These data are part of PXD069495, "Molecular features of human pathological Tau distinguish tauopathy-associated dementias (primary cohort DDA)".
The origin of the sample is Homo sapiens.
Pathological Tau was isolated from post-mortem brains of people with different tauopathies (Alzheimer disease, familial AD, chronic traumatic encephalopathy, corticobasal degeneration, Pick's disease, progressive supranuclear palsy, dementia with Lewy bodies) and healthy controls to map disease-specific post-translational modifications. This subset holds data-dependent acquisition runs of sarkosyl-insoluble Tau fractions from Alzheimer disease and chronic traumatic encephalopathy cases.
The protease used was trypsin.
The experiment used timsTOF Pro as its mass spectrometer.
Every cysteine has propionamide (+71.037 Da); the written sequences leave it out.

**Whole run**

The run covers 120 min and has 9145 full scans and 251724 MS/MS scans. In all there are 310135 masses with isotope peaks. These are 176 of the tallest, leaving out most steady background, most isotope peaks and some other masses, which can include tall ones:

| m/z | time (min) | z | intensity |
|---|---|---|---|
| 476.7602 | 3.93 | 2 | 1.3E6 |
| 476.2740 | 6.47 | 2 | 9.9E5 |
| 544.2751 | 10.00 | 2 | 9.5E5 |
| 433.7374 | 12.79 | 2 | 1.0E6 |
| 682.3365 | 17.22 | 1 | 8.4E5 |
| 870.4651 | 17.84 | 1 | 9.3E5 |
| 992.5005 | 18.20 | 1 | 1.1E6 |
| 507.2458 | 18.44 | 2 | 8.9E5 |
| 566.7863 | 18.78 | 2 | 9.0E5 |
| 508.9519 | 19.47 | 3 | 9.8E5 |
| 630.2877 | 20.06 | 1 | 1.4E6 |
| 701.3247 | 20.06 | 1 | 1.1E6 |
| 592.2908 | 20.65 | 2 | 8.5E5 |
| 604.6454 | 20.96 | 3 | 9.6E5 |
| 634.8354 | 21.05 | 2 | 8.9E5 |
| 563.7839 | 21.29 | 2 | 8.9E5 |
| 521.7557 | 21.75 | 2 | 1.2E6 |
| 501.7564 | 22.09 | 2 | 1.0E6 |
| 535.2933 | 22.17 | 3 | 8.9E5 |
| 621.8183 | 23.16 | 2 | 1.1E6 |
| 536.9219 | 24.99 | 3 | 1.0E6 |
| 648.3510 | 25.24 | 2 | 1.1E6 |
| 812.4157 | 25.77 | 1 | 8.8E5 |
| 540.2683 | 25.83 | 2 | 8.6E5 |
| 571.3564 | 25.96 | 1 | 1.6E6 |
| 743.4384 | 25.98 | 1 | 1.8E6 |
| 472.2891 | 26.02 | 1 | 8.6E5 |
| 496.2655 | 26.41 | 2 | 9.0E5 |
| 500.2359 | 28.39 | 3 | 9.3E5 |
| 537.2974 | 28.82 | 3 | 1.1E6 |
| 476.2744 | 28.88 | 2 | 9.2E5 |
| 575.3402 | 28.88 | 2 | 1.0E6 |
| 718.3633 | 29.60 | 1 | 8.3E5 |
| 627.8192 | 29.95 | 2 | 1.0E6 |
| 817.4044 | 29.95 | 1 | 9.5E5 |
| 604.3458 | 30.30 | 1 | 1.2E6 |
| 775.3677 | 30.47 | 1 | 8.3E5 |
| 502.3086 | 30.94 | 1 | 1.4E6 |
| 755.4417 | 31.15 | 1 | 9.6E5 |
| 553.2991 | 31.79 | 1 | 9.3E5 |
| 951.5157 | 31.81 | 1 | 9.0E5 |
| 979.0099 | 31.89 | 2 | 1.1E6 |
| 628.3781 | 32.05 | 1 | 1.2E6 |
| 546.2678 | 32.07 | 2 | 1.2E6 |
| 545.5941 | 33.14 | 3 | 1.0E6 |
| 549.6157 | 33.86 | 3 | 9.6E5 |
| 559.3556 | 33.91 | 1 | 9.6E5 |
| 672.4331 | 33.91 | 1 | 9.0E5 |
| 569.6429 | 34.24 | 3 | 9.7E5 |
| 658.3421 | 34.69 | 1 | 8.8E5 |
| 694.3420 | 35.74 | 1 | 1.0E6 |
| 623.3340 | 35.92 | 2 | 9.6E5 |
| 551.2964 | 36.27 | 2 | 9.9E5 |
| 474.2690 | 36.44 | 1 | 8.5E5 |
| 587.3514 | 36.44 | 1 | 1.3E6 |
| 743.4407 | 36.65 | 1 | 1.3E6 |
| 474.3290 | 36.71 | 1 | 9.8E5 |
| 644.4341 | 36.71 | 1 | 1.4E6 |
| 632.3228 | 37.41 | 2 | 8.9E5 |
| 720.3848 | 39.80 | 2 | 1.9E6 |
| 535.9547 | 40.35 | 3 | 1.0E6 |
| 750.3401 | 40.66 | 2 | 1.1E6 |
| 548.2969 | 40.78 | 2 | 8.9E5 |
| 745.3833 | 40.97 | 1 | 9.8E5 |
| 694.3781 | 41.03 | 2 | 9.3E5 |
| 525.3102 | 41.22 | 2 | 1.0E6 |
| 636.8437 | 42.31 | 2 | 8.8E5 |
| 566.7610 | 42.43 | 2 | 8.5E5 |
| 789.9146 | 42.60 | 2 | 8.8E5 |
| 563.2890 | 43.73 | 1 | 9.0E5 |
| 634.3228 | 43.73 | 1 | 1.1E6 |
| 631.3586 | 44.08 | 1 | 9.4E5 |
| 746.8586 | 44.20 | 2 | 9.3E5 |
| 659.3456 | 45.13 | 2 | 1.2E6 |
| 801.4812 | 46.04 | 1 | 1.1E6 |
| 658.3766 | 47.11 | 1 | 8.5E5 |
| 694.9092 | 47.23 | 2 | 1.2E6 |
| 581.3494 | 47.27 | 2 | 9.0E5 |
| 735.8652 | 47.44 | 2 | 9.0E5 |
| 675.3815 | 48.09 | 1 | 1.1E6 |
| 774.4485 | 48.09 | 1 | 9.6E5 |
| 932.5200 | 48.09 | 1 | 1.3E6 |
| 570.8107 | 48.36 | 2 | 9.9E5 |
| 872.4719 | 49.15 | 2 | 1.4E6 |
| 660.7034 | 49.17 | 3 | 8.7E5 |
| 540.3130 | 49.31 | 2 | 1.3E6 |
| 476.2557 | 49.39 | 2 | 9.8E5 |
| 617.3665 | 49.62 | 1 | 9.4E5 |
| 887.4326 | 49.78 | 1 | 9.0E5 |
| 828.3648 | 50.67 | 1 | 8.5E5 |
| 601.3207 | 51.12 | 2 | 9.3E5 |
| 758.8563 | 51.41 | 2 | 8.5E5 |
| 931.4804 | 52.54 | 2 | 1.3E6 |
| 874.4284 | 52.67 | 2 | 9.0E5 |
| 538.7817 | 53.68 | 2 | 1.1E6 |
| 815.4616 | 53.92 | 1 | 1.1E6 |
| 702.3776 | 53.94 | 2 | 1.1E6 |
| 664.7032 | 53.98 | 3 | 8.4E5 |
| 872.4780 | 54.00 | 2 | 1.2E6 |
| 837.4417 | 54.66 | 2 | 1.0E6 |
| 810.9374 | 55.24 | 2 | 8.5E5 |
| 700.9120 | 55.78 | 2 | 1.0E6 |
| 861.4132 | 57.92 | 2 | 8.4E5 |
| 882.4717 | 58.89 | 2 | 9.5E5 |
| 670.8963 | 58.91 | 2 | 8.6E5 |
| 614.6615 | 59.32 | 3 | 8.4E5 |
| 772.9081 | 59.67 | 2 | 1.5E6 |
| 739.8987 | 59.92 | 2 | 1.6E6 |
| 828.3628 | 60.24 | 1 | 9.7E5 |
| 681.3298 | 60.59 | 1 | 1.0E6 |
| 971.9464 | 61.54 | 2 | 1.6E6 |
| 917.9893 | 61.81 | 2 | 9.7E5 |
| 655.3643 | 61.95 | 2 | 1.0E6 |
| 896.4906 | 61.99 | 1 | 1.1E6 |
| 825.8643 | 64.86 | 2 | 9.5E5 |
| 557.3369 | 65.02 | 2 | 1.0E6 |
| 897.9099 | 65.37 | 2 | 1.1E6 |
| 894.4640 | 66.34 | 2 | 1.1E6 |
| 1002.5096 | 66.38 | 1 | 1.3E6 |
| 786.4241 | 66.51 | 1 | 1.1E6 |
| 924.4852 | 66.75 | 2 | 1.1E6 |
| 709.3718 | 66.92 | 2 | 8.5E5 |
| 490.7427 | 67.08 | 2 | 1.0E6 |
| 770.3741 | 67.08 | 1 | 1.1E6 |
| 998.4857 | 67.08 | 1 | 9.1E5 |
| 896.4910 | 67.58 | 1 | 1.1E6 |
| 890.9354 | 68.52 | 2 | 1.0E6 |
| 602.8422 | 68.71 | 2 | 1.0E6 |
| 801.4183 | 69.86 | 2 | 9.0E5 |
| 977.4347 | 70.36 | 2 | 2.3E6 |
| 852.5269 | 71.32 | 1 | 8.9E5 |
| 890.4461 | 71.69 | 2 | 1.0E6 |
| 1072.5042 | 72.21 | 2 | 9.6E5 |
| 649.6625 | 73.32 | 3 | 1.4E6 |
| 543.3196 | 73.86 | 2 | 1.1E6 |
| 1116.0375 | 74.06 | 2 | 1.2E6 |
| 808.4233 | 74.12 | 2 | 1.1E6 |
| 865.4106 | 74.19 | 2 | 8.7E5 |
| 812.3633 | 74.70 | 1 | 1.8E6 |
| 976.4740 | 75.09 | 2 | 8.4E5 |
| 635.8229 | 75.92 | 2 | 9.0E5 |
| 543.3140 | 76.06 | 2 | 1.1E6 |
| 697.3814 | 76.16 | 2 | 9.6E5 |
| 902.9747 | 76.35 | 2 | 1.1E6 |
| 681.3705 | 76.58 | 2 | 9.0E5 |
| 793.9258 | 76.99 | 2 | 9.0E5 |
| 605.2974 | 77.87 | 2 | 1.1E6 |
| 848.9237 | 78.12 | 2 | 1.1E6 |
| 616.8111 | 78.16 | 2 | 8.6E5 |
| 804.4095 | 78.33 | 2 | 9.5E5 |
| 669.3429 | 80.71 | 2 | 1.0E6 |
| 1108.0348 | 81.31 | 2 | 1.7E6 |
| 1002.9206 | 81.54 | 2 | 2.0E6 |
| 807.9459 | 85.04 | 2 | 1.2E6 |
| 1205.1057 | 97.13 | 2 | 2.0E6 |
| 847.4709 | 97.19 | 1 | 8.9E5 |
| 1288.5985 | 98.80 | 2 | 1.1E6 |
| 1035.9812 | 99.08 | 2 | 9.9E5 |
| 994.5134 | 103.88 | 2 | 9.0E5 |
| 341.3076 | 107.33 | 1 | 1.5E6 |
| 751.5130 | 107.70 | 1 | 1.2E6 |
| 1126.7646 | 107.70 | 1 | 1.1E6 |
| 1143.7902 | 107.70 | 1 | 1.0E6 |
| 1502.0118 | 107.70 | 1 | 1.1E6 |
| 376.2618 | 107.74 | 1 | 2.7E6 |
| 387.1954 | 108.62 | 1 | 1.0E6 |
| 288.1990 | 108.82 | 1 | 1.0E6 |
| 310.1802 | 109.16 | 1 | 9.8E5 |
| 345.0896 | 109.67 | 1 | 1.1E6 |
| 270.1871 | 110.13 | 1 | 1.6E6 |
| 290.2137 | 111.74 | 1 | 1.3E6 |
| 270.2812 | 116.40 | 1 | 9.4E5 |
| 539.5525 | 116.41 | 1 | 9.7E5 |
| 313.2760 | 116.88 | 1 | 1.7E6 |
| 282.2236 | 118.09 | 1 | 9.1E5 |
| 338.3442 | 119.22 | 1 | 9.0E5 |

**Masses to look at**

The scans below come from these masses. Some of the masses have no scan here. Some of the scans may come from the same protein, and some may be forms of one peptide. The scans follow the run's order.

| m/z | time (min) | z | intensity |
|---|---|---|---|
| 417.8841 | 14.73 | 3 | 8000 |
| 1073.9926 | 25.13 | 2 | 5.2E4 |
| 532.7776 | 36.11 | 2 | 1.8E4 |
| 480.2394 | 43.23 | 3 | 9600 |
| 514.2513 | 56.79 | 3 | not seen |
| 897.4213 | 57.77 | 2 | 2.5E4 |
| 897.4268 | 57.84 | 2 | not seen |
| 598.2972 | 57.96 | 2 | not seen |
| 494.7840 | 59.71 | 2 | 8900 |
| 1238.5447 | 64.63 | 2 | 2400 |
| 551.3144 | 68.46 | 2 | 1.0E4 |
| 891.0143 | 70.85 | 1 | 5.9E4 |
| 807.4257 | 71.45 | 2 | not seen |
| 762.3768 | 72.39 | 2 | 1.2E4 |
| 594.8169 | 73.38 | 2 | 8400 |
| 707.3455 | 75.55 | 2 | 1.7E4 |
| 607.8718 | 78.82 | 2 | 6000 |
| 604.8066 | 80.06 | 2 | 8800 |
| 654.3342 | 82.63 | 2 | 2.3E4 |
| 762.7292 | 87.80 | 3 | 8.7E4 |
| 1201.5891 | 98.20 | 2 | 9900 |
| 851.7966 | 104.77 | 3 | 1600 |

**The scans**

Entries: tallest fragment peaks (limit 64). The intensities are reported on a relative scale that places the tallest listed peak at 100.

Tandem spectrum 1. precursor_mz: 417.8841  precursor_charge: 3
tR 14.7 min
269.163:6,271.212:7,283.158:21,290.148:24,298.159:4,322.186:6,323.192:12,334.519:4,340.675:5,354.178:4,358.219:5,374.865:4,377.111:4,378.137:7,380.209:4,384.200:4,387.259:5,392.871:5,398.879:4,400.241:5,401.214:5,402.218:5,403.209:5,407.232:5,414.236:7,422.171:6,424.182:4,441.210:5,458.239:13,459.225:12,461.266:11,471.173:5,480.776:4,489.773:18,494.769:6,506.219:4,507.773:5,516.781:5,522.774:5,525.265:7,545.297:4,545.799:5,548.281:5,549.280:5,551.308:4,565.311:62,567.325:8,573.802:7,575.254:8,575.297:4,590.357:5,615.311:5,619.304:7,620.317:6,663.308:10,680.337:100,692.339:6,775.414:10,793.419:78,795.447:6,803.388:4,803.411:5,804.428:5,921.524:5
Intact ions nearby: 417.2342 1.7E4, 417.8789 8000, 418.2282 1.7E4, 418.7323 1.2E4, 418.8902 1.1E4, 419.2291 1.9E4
Matched peaks: no assignments
Peptide candidates: no peptide assigned

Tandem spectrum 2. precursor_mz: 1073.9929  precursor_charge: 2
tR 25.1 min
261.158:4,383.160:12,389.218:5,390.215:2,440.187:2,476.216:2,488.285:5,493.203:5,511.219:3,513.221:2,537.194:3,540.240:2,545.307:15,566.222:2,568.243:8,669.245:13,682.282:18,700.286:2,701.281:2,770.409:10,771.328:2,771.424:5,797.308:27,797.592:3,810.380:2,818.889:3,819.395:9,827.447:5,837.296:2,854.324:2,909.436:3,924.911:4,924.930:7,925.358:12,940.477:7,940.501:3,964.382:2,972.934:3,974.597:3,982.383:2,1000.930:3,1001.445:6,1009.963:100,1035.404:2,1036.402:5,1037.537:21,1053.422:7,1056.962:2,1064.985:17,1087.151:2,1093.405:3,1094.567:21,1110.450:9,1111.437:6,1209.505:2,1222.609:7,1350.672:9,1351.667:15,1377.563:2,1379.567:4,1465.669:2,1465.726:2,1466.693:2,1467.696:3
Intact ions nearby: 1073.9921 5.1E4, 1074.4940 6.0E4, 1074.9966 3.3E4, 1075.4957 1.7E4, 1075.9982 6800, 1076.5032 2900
Matched peaks: no assignments
Peptide candidates: no peptide assigned

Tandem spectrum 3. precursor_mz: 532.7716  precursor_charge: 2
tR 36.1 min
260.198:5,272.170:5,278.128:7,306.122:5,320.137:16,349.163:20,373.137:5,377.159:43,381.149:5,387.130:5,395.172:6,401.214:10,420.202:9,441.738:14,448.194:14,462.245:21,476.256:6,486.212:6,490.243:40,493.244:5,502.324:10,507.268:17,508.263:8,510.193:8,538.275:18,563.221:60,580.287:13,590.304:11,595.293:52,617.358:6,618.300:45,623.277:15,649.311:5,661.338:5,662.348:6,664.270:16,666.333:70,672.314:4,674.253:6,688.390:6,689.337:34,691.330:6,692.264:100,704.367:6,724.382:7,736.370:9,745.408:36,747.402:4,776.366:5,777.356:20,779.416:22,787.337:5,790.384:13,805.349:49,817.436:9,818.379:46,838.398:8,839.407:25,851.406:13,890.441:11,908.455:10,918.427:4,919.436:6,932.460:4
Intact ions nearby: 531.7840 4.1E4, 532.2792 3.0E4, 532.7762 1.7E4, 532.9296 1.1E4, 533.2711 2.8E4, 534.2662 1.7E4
Matched peaks: y2 260.198 | y4 502.324 | y5 617.358 | b4 448.194 | b5 563.221 | b6 692.264 | b7 805.349 | b8 918.427 | y7-18 817.436 | y8-17 919.436 | b6-18 674.253 | b7-18 787.337 | a6 664.270 | a7 777.356 | a8 890.441
Peptide candidates: {"QTSMDELLK": 0.90}

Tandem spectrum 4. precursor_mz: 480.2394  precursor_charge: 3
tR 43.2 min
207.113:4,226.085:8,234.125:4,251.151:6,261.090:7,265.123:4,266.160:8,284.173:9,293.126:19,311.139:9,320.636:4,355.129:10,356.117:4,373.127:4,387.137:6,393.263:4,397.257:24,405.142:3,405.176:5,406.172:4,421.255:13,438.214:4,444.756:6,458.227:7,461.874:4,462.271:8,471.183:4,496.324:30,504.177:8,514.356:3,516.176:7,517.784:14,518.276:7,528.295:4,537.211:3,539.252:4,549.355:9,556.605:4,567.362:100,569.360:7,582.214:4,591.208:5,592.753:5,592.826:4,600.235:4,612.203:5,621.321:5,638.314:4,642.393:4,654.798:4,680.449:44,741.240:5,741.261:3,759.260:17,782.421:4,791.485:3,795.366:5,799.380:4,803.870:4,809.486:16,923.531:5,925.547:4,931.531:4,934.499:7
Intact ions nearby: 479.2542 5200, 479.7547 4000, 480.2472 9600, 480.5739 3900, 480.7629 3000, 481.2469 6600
Matched peaks: y2 284.173 | y3 397.257 | y4 496.324 | y5 567.362 | y6 680.449 | y7 809.486 | y8 923.531 | y8^2 462.271 | b4 387.137 | b5 516.176 | b7 759.260 | y2-18 266.160 | y7-18 791.485 | y9-18^2 517.784 | y9-17^2 518.276 | b6-18 612.203 | b7-18 741.261 | int LH 251.151 | int ME 261.090 | int GSME 405.142 | int AVLH 421.255 | int MENE 504.177
Peptide candidates: {"(-18.01)-EGSMENEIAVLHK": 0.45}

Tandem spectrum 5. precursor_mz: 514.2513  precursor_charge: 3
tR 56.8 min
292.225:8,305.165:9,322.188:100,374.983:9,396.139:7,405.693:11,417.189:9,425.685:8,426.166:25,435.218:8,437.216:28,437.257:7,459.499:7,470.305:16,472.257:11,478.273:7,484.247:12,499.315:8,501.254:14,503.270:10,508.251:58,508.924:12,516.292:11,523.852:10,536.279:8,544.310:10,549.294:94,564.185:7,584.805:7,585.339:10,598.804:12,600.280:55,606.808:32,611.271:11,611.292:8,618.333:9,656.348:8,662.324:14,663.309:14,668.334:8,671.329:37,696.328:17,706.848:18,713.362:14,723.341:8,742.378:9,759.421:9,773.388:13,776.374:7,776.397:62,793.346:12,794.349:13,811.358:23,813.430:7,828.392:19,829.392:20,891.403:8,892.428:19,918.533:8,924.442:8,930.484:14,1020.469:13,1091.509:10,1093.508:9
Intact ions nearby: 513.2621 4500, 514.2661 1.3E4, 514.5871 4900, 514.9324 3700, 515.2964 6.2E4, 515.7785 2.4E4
Matched peaks: y2 322.188 | y3 437.216 | y4 600.280 | y8^2 549.294 | y9^2 606.808 | y10^2 671.329 | y11^2 706.848 | b6 713.362 | b7 828.392 | y2-17 305.165 | y10-18^2 662.324 | b4-18 426.166 | b6-17 696.328 | b7-17 811.358 | b7-18^2 405.693 | b8-17 924.442 | parent-18^3 508.251 | b7 isotope 829.392
Peptide candidates: {"QAEDIRDIYDFR": 0.99}

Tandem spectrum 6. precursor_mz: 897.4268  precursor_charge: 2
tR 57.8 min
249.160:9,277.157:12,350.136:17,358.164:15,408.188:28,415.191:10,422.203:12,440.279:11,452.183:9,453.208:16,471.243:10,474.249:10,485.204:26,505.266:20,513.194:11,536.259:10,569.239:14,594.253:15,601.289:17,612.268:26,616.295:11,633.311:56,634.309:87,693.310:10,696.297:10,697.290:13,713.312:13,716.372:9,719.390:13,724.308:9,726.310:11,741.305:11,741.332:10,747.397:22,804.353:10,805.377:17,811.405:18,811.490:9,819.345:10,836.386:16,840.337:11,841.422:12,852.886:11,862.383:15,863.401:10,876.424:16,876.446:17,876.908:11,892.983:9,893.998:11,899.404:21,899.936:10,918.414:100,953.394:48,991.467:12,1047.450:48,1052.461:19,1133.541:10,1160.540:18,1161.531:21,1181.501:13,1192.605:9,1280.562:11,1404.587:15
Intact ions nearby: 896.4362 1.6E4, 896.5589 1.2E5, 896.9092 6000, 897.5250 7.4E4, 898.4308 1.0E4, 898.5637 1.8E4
Matched peaks: y3 408.188 | y5 536.259 | y6 633.311 | y8 804.353 | y10 918.414 | y11 1047.450 | y12 1160.540 | y14 1404.587 | b2 277.157 | b4 505.266 | b5 634.309 | b6 747.397 | b7 876.424 | b11 1161.531 | b5-18 616.295 | a2 249.160 | a11 1133.541 | int LDE 358.164 | int LDEL 471.243
Peptide candidates: {"LYLDELEGGGNPGASCK": 0.99}

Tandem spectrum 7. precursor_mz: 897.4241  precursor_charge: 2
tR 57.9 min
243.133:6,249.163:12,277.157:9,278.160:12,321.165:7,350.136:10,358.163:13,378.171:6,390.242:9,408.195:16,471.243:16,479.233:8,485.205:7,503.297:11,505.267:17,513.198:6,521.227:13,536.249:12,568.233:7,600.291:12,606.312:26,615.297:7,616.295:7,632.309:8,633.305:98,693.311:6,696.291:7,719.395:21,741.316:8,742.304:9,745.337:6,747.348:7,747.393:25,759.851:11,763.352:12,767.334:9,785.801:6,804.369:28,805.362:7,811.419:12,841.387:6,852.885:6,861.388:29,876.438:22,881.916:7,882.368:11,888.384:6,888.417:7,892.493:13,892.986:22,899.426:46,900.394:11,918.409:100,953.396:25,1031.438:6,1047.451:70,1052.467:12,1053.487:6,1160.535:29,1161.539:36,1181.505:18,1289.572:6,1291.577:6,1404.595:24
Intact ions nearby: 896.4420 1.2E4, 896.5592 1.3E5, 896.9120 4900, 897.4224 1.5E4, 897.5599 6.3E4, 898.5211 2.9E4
Same precursor as scan 6 and at about the same time. The peaks in common include that scan's y3, y5, y6, y8, y10, y11, y12 and y14.
Matched peaks: y2 321.165 | y3 408.195 | y4 479.233 | y5 536.249 | y6 633.305 | y7 747.348 | y8 804.369 | y9 861.388 | y10 918.409 | y11 1047.451 | y12 1160.535 | y13 1289.572 | y14 1404.595 | b2 277.157 | b3 390.242 | b4 505.267 | b6 747.393 | b7 876.438 | b11 1161.539 | y6-18 615.297 | y10-18 900.394 | b5-18 616.295 | a2 249.163 | a6 719.395 | parent-18^2 888.417 | int EL 243.133 | int LDE 358.163 | int LDEL 471.243 | int YLDE 521.227
Peptide candidates: {"LYLDELEGGGNPGASCK": 0.99}

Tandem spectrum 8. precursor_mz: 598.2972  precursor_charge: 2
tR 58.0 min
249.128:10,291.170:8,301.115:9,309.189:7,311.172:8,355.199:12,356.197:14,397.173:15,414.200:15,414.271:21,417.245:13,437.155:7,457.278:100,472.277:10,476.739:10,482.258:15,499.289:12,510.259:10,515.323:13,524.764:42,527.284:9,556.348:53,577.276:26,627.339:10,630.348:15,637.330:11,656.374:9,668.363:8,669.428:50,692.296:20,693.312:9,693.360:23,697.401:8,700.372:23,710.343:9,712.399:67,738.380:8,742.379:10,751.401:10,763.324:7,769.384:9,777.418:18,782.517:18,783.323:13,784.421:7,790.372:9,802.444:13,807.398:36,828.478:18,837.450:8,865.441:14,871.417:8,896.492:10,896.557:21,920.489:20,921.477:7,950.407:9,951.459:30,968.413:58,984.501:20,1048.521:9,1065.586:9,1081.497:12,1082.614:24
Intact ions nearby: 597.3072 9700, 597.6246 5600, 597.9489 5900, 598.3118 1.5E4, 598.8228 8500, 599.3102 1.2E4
Matched peaks: y4 414.271 | y5 515.323 | y6 630.348 | y7 777.418 | y8 951.459 | y9 1048.521 | y9^2 524.764 | b8 950.407
Peptide candidates: {"FPCFDTPAVK": 0.90}

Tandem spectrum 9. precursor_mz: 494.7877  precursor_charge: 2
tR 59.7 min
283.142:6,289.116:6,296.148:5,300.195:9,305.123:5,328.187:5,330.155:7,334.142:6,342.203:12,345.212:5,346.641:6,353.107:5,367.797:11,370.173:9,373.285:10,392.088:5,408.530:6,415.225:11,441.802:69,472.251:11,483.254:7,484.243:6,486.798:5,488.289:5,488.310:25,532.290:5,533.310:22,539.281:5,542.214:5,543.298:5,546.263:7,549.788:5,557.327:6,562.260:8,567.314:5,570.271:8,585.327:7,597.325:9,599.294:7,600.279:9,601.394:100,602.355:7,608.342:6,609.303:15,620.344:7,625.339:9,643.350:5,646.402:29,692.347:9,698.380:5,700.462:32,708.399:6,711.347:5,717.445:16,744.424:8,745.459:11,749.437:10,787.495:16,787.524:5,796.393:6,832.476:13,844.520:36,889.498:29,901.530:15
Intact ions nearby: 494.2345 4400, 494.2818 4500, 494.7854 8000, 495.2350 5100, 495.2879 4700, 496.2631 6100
Matched peaks: y3 373.285 | y4 488.310 | y5 601.394 | y6 700.462 | y7 787.495 | y8 844.520 | y9 901.530 | b4 289.116 | b5-18 370.173 | b6-18 483.254 | int SVL 300.195 | int VLD 328.187 | int LDI 342.203
Peptide candidates: {"SGGSVLDIIK": 0.99}

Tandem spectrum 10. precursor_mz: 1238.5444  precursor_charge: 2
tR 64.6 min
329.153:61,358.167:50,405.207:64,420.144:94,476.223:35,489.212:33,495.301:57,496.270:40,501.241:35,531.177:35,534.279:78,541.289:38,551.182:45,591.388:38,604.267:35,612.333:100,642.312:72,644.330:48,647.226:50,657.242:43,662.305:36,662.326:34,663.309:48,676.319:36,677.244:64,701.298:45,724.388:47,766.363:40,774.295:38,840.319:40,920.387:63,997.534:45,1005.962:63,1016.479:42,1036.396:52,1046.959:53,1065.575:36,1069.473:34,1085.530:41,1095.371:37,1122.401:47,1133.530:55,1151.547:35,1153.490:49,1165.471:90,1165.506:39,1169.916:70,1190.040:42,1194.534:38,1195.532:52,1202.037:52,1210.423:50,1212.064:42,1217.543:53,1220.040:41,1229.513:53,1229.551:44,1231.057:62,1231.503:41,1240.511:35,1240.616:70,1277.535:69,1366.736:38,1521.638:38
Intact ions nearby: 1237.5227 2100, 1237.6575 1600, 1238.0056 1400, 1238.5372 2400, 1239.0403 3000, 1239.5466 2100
Matched peaks: y3 405.207 | y6 662.305 | y8 920.387 | y11 1277.535 | y13 1521.638 | y20^2 1153.490 | b5 541.289 | b6 612.333 | parent-18^2 1229.551
Peptide candidates: {"VAIQEAEDVDELEDEEEGAETR": 0.90}

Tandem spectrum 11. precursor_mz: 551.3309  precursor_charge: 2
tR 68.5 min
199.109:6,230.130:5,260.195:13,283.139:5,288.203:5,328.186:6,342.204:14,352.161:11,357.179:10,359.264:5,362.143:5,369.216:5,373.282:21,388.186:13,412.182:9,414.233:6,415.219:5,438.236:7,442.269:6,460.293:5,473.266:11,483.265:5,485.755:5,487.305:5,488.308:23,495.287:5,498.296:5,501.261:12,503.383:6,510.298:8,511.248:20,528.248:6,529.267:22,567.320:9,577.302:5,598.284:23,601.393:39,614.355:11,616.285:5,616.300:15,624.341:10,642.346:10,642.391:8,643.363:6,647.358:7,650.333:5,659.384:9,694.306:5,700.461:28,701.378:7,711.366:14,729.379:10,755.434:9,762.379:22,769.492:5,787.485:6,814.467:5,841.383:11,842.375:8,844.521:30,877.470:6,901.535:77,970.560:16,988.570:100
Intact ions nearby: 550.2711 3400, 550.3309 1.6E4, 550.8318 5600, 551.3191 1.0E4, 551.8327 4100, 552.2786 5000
Compared with scan 9, the neutral mass is about 113.09 Da heavier. The peaks in common include scan 9's y3, y4, y5, y6, y7, y8 and y9.
Matched peaks: y2 260.195 | y3 373.282 | y4 488.308 | y5 601.393 | y6 700.461 | y7 787.485 | y8 844.521 | y9 901.535 | y10 988.570 | b6 501.261 | b7 614.355 | b8 729.379 | y7-18 769.492 | y9-18^2 442.269 | y10-18 970.560 | b8-18 711.366 | int VLD 328.186 | int LDI 342.204 | int SVLD 415.219
Peptide candidates: {"LSGGSVLDIIK": 0.99}

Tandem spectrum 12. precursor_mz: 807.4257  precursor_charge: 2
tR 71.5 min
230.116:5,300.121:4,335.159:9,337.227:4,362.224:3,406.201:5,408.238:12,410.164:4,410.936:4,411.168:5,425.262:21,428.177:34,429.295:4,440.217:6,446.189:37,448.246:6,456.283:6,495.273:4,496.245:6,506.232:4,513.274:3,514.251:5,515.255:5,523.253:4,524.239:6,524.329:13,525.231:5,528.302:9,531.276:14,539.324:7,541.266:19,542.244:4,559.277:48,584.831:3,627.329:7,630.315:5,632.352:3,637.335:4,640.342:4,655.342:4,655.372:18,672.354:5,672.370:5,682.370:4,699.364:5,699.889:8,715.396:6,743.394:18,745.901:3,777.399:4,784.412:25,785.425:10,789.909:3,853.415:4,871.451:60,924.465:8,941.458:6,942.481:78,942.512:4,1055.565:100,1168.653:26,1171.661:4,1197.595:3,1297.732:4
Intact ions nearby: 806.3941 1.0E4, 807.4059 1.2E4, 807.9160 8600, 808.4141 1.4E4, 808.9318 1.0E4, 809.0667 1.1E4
Matched peaks: y3 425.262 | y4 524.329 | y5 655.372 | y6 784.412 | y7 871.451 | y8 942.481 | y9 1055.565 | y10 1168.653 | y10^2 584.831 | b4 446.189 | b5 559.277 | b6 672.354 | b7 743.394 | y3-17 408.238 | y8-18 924.465 | y11-17^2 640.342 | b3-18 300.121 | b4-18 428.177 | b5-18 541.266 | b5-17 542.244 | b6-17 655.342 | b9-18 941.458 | a5 531.276 | a7 715.396 | int TQ 230.116 | int TQLL 456.283
Peptide candidates: {"DTTQLLASEMVHLR": 0.99}

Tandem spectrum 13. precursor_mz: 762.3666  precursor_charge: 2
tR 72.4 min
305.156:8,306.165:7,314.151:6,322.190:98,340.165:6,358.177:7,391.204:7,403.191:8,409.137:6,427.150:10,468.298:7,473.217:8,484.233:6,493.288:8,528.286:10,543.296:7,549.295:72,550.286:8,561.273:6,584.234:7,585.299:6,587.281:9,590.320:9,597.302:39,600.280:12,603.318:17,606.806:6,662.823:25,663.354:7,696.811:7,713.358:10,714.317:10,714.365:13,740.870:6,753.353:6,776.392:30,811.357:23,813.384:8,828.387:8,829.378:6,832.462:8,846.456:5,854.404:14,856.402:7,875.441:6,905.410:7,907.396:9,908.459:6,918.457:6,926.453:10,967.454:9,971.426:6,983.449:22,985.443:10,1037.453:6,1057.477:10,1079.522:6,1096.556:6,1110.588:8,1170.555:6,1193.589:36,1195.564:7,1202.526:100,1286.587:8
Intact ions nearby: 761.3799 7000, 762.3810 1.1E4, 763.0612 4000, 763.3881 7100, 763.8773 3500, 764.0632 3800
Relative to scan 5, the neutral mass is about 17.01 Da lighter. The peaks in common include scan 5's y2, y4, y8^2 and y9^2.
Matched peaks: y2 322.190 | y4 600.280 | y5 713.358 | y6 828.387 | y8^2 549.295 | y9^2 606.806 | b4 427.150 | b7 811.357 | b10 1202.526 | y2-17 305.156 | y7-17 967.454 | y7-17^2 484.233 | y9-17 1195.564 | y10-17^2 662.823 | b4-18 409.137 | parent-18^2 753.353
Peptide candidates: {"(-17.03)-QAEDIRDIYDFR": 0.99}

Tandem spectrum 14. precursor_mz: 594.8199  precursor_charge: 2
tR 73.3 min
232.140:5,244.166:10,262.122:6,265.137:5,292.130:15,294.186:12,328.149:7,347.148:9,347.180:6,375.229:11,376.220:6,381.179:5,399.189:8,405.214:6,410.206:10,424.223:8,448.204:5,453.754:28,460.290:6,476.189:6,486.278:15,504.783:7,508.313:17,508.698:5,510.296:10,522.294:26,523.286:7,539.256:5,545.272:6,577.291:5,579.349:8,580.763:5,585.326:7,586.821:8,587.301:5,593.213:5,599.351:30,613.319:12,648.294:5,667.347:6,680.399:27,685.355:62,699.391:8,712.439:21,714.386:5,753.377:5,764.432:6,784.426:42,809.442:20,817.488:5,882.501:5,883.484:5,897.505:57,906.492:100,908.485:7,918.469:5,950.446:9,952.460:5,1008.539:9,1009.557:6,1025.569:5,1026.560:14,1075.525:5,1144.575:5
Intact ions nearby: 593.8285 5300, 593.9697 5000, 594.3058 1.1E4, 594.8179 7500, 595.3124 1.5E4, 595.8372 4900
Matched peaks: y4 522.294 | y5 685.355 | y6 784.426 | y7 897.505 | y8 1025.569 | b2 292.130 | b3 405.214 | b5 667.347 | y8-17 1008.539 | int VYF 410.206 | int YFL 424.223
Peptide candidates: {"YQLVYFLDK": 0.99}

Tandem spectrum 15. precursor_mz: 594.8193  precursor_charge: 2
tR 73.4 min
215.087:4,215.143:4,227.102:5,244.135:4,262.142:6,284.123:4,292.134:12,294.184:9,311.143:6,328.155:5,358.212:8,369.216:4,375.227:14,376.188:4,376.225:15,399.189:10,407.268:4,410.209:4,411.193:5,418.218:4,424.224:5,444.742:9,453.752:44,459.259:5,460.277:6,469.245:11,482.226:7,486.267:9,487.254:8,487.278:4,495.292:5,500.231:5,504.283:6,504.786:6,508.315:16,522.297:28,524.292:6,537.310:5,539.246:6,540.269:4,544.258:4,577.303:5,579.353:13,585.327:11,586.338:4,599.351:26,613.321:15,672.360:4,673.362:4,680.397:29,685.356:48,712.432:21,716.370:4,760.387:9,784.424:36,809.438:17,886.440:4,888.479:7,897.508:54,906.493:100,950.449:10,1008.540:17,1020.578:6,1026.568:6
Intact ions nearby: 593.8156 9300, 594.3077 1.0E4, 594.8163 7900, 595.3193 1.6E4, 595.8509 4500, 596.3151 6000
Same precursor as scan 14 and at about the same time. The peaks in common include scan 14's b2, y4, y5, y6 and y7.
Matched peaks: y2 262.142 | y3 375.227 | y4 522.297 | y5 685.356 | y6 784.424 | y7 897.508 | b2 292.134 | b4 504.283 | y2-18 244.135 | y8-17 1008.540 | y8-17^2 504.786 | b4-18 486.267 | b4-17 487.254 | int FLD 376.188 | int LVY 376.225 | int VYF 410.209 | int YFL 424.224
Peptide candidates: {"YQLVYFLDK": 0.99}

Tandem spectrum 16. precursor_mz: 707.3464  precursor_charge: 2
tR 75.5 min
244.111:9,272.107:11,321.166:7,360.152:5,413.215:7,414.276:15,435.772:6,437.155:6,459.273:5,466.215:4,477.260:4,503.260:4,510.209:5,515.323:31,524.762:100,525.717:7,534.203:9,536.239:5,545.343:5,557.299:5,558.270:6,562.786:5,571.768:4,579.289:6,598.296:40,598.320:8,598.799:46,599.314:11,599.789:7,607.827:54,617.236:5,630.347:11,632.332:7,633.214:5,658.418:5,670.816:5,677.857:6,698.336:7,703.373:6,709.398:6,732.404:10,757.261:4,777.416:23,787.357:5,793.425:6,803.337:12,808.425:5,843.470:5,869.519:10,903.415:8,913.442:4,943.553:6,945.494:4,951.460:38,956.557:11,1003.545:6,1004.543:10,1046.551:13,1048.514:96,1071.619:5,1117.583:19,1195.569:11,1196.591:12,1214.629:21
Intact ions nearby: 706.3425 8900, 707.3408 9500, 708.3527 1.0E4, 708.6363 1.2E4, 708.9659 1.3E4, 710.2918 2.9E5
Compared with scan 8, this peptide measures about 218.10 Da heavier. The peaks in common include scan 8's y4, y5, y6, y7, y8, y9 and y9^2.
Matched peaks: y4 414.276 | y5 515.323 | y6 630.347 | y7 777.416 | y8 951.460 | y9 1048.514 | y9^2 524.762 | y10^2 598.296 | int PC-28 244.111 | int PC 272.107 | int PCFD 534.203 | y10^2 isotope 598.799
Peptide candidates: {"AFFPCFDTPAVK": 0.99}

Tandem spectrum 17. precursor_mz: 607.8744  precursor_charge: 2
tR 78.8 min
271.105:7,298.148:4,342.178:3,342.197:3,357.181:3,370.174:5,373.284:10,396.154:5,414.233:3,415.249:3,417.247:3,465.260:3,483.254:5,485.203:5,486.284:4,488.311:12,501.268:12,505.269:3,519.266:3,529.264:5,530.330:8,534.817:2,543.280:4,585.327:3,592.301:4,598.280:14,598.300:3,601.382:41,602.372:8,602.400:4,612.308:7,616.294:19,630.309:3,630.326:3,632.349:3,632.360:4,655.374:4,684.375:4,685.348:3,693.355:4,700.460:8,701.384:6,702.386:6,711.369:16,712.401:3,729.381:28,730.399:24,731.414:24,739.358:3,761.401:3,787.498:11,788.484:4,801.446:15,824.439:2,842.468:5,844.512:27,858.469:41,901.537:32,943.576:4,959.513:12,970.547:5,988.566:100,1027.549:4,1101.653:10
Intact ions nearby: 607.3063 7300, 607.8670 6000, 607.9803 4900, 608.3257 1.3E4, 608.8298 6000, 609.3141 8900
Compared with scan 11, the neutral mass is about 113.09 Da heavier. The peaks in common include that scan's y3, y4, y5, y6, y7, y8, y9 and y10. Shifted by that mass: scan 11's b8 to 842.468 (b9 here).
Matched peaks: y3 373.284 | y4 488.311 | y5 601.382 | y6 700.460 | y7 787.498 | y8 844.512 | y9 901.537 | y10 988.566 | y11 1101.653 | b9 842.468 | y10-18 970.547 | y10-17^2 486.284 | b9-18 824.439
Peptide candidates: {"LLSGGSVLDIIK": 0.99}

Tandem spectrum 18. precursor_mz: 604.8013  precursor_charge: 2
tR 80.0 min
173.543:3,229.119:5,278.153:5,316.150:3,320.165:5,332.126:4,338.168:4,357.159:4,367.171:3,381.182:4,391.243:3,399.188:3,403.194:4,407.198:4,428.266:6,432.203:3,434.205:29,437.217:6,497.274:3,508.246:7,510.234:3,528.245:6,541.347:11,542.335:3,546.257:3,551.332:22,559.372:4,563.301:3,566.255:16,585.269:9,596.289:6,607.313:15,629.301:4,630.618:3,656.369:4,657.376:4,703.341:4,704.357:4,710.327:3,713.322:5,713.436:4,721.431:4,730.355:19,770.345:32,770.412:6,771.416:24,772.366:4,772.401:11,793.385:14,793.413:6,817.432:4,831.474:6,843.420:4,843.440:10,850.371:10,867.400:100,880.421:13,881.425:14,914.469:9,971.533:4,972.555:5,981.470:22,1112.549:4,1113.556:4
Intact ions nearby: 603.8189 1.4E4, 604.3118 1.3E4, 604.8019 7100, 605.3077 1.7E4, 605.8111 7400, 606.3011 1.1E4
Matched peaks: y3 437.217 | y4 566.255 | y5 713.322 | y6 770.345 | y7 867.400 | y7^2 434.205 | b2 229.119 | b7 772.401 | y7-17 850.371 | parent-17^2 596.289
Peptide candidates: {"DIIPGFEFDR": 0.99}

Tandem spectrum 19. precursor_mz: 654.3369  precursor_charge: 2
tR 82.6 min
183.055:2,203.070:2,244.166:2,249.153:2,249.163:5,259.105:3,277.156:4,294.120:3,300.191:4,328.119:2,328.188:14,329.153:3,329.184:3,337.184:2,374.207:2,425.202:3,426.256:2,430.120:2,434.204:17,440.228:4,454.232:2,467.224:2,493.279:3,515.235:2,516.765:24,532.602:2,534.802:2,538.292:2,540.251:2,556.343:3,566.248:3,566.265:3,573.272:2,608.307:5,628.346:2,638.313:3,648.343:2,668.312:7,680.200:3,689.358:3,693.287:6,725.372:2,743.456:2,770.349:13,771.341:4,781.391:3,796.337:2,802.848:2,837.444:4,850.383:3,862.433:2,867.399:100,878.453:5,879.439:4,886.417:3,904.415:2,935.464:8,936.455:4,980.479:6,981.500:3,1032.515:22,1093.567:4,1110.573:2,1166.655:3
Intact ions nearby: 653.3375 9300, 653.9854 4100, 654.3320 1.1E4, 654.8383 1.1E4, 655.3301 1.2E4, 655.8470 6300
Compared with scan 18, this peptide measures about 99.07 Da heavier. The peaks in common include that scan's y4, y6, y7 and y7^2. Shifted by that mass: scan 18's b2 to 328.188 (b3 here).
Matched peaks: y4 566.265 | y6 770.349 | y7 867.399 | y7^2 434.204 | y8 980.479 | y9 1093.567 | b3 328.188 | y7-17 850.383 | y7-18^2 425.202 | a3 300.191 | int PGFEFD 693.287
Peptide candidates: {"VDIIPGFEFDR": 0.99}

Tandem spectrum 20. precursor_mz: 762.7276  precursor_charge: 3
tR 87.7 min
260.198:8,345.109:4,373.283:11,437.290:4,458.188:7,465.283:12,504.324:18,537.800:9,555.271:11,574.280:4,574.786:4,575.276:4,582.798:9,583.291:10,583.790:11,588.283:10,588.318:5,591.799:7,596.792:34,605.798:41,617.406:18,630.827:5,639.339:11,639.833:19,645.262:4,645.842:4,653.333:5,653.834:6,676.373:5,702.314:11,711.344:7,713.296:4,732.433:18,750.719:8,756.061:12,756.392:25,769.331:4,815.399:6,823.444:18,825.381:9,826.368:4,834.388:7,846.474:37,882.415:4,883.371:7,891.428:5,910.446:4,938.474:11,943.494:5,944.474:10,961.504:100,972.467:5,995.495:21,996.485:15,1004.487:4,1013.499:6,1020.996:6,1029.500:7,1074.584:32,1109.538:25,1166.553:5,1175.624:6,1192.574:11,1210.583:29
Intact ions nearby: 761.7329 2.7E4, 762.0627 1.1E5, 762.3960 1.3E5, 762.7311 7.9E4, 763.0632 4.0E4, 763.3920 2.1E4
Matched peaks: no assignments
Peptide candidates: unassigned

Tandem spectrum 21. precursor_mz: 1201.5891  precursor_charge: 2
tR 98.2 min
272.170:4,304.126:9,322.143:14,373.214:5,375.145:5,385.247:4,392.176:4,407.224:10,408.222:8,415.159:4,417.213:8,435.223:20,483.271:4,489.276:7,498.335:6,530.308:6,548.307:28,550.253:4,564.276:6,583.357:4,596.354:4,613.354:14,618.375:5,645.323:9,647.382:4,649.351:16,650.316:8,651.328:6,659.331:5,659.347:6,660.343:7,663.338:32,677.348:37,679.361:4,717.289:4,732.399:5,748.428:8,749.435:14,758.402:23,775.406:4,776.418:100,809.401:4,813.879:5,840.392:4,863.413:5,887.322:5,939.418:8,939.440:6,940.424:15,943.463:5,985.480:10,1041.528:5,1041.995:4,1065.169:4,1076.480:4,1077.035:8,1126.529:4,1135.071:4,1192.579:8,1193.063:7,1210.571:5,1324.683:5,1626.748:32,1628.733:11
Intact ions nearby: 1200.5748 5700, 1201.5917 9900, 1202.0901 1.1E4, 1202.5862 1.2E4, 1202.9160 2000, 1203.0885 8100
Matched peaks: y5 650.316 | y8 939.418 | y11 1210.571 | y15 1626.748 | y15^2 813.879 | y16^2 863.413 | b3 322.143 | b4 435.223 | b5 548.307 | b6 677.348 | b7 776.418 | b11 1192.579 | b3-18 304.126 | b4-18 417.213 | b6-18 659.347 | b7-18 758.402 | a6 649.351 | a7 748.428 | parent-17^2 1193.063 | int SALI 385.247
Peptide candidates: {"YSALIEVPDGFTAVMSASTWEK": 0.90}

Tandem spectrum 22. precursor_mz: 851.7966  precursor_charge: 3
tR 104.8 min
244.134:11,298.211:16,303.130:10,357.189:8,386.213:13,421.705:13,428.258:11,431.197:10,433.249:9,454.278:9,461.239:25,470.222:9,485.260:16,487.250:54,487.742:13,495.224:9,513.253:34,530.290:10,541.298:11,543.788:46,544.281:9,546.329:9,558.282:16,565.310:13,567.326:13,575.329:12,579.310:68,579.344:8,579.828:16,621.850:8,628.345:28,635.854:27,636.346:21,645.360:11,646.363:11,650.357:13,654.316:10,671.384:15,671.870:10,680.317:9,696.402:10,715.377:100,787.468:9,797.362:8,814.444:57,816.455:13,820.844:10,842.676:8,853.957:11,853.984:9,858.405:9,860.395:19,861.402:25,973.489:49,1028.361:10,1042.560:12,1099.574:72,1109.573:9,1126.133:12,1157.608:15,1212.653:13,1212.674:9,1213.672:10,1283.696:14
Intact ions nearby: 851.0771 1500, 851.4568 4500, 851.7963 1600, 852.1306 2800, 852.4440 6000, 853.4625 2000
Matched peaks: y4 428.258 | y6 628.345 | y7 715.377 | y8 814.444 | y10 1042.560 | y11 1099.574 | y12 1212.653 | y13 1283.696 | y22^2 1126.133 | b4 513.253 | b7 860.395 | b8 973.489 | b10 1157.608 | b6-17 680.317 | int IPSY 461.239 | int PSYLIA 645.360
Peptide candidates: {"CQPIPSYLIALAIGDLVSAEVGPR": 0.99}

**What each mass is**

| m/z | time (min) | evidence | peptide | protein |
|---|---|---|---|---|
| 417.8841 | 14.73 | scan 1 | not assigned | - |
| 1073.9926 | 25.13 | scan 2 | not assigned | - |
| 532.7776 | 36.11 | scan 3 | QTSMDELLK | OXSR1 (or a close relative) |
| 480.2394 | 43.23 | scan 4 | (-18.01)-EGSMENEIAVLHK (only a guess) | CAMK1, if the peptide is right |
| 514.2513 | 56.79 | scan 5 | QAEDIRDIYDFR | CAMK1 |
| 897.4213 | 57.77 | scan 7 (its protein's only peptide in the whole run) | LYLDELEGGGNPGASCK | GOPC (rests on one peptide) |
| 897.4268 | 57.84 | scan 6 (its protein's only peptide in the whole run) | LYLDELEGGGNPGASCK | GOPC (rests on one peptide) |
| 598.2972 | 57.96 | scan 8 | FPCFDTPAVK | RNPEP (or a close relative) |
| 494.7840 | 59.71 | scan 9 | SGGSVLDIIK | OXSR1 |
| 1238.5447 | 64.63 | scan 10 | VAIQEAEDVDELEDEEEGAETR | LARP6 |
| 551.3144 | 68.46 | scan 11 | LSGGSVLDIIK | OXSR1 |
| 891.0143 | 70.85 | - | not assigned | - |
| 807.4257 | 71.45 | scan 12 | DTTQLLASEMVHLR | CAMSAP2 |
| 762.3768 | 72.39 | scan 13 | (-17.03)-QAEDIRDIYDFR | CAMK1 |
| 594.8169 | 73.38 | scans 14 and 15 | YQLVYFLDK | RNPEP |
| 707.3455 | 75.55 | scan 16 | AFFPCFDTPAVK | RNPEP |
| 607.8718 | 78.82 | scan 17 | LLSGGSVLDIIK | OXSR1 |
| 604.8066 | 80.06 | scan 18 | DIIPGFEFDR | RNPEP |
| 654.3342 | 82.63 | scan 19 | VDIIPGFEFDR | RNPEP |
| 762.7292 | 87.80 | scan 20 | not assigned | - |
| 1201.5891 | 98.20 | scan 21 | YSALIEVPDGFTAVMSASTWEK | RNPEP |
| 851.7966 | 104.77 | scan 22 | CQPIPSYLIALAIGDLVSAEVGPR | RNPEP |

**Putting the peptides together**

- Scans 3, 9, 11 and 17: 4 peptides of Serine/threonine-protein kinase OSR1 (OXSR1, O95747). These scans cover residues 54-62 and 94-105 of its 527 residues. 1 of the peptides could also come from a close relative.
- Scans 8, 14, 15, 16, 18, 19, 21 and 22: 7 peptides of Aminopeptidase B (RNPEP, Q9H4A4). These scans cover residues 177-188, 191-212, 223-246, 471-481 and 533-541 of its 650 residues. 1 of the peptides could also come from a close relative.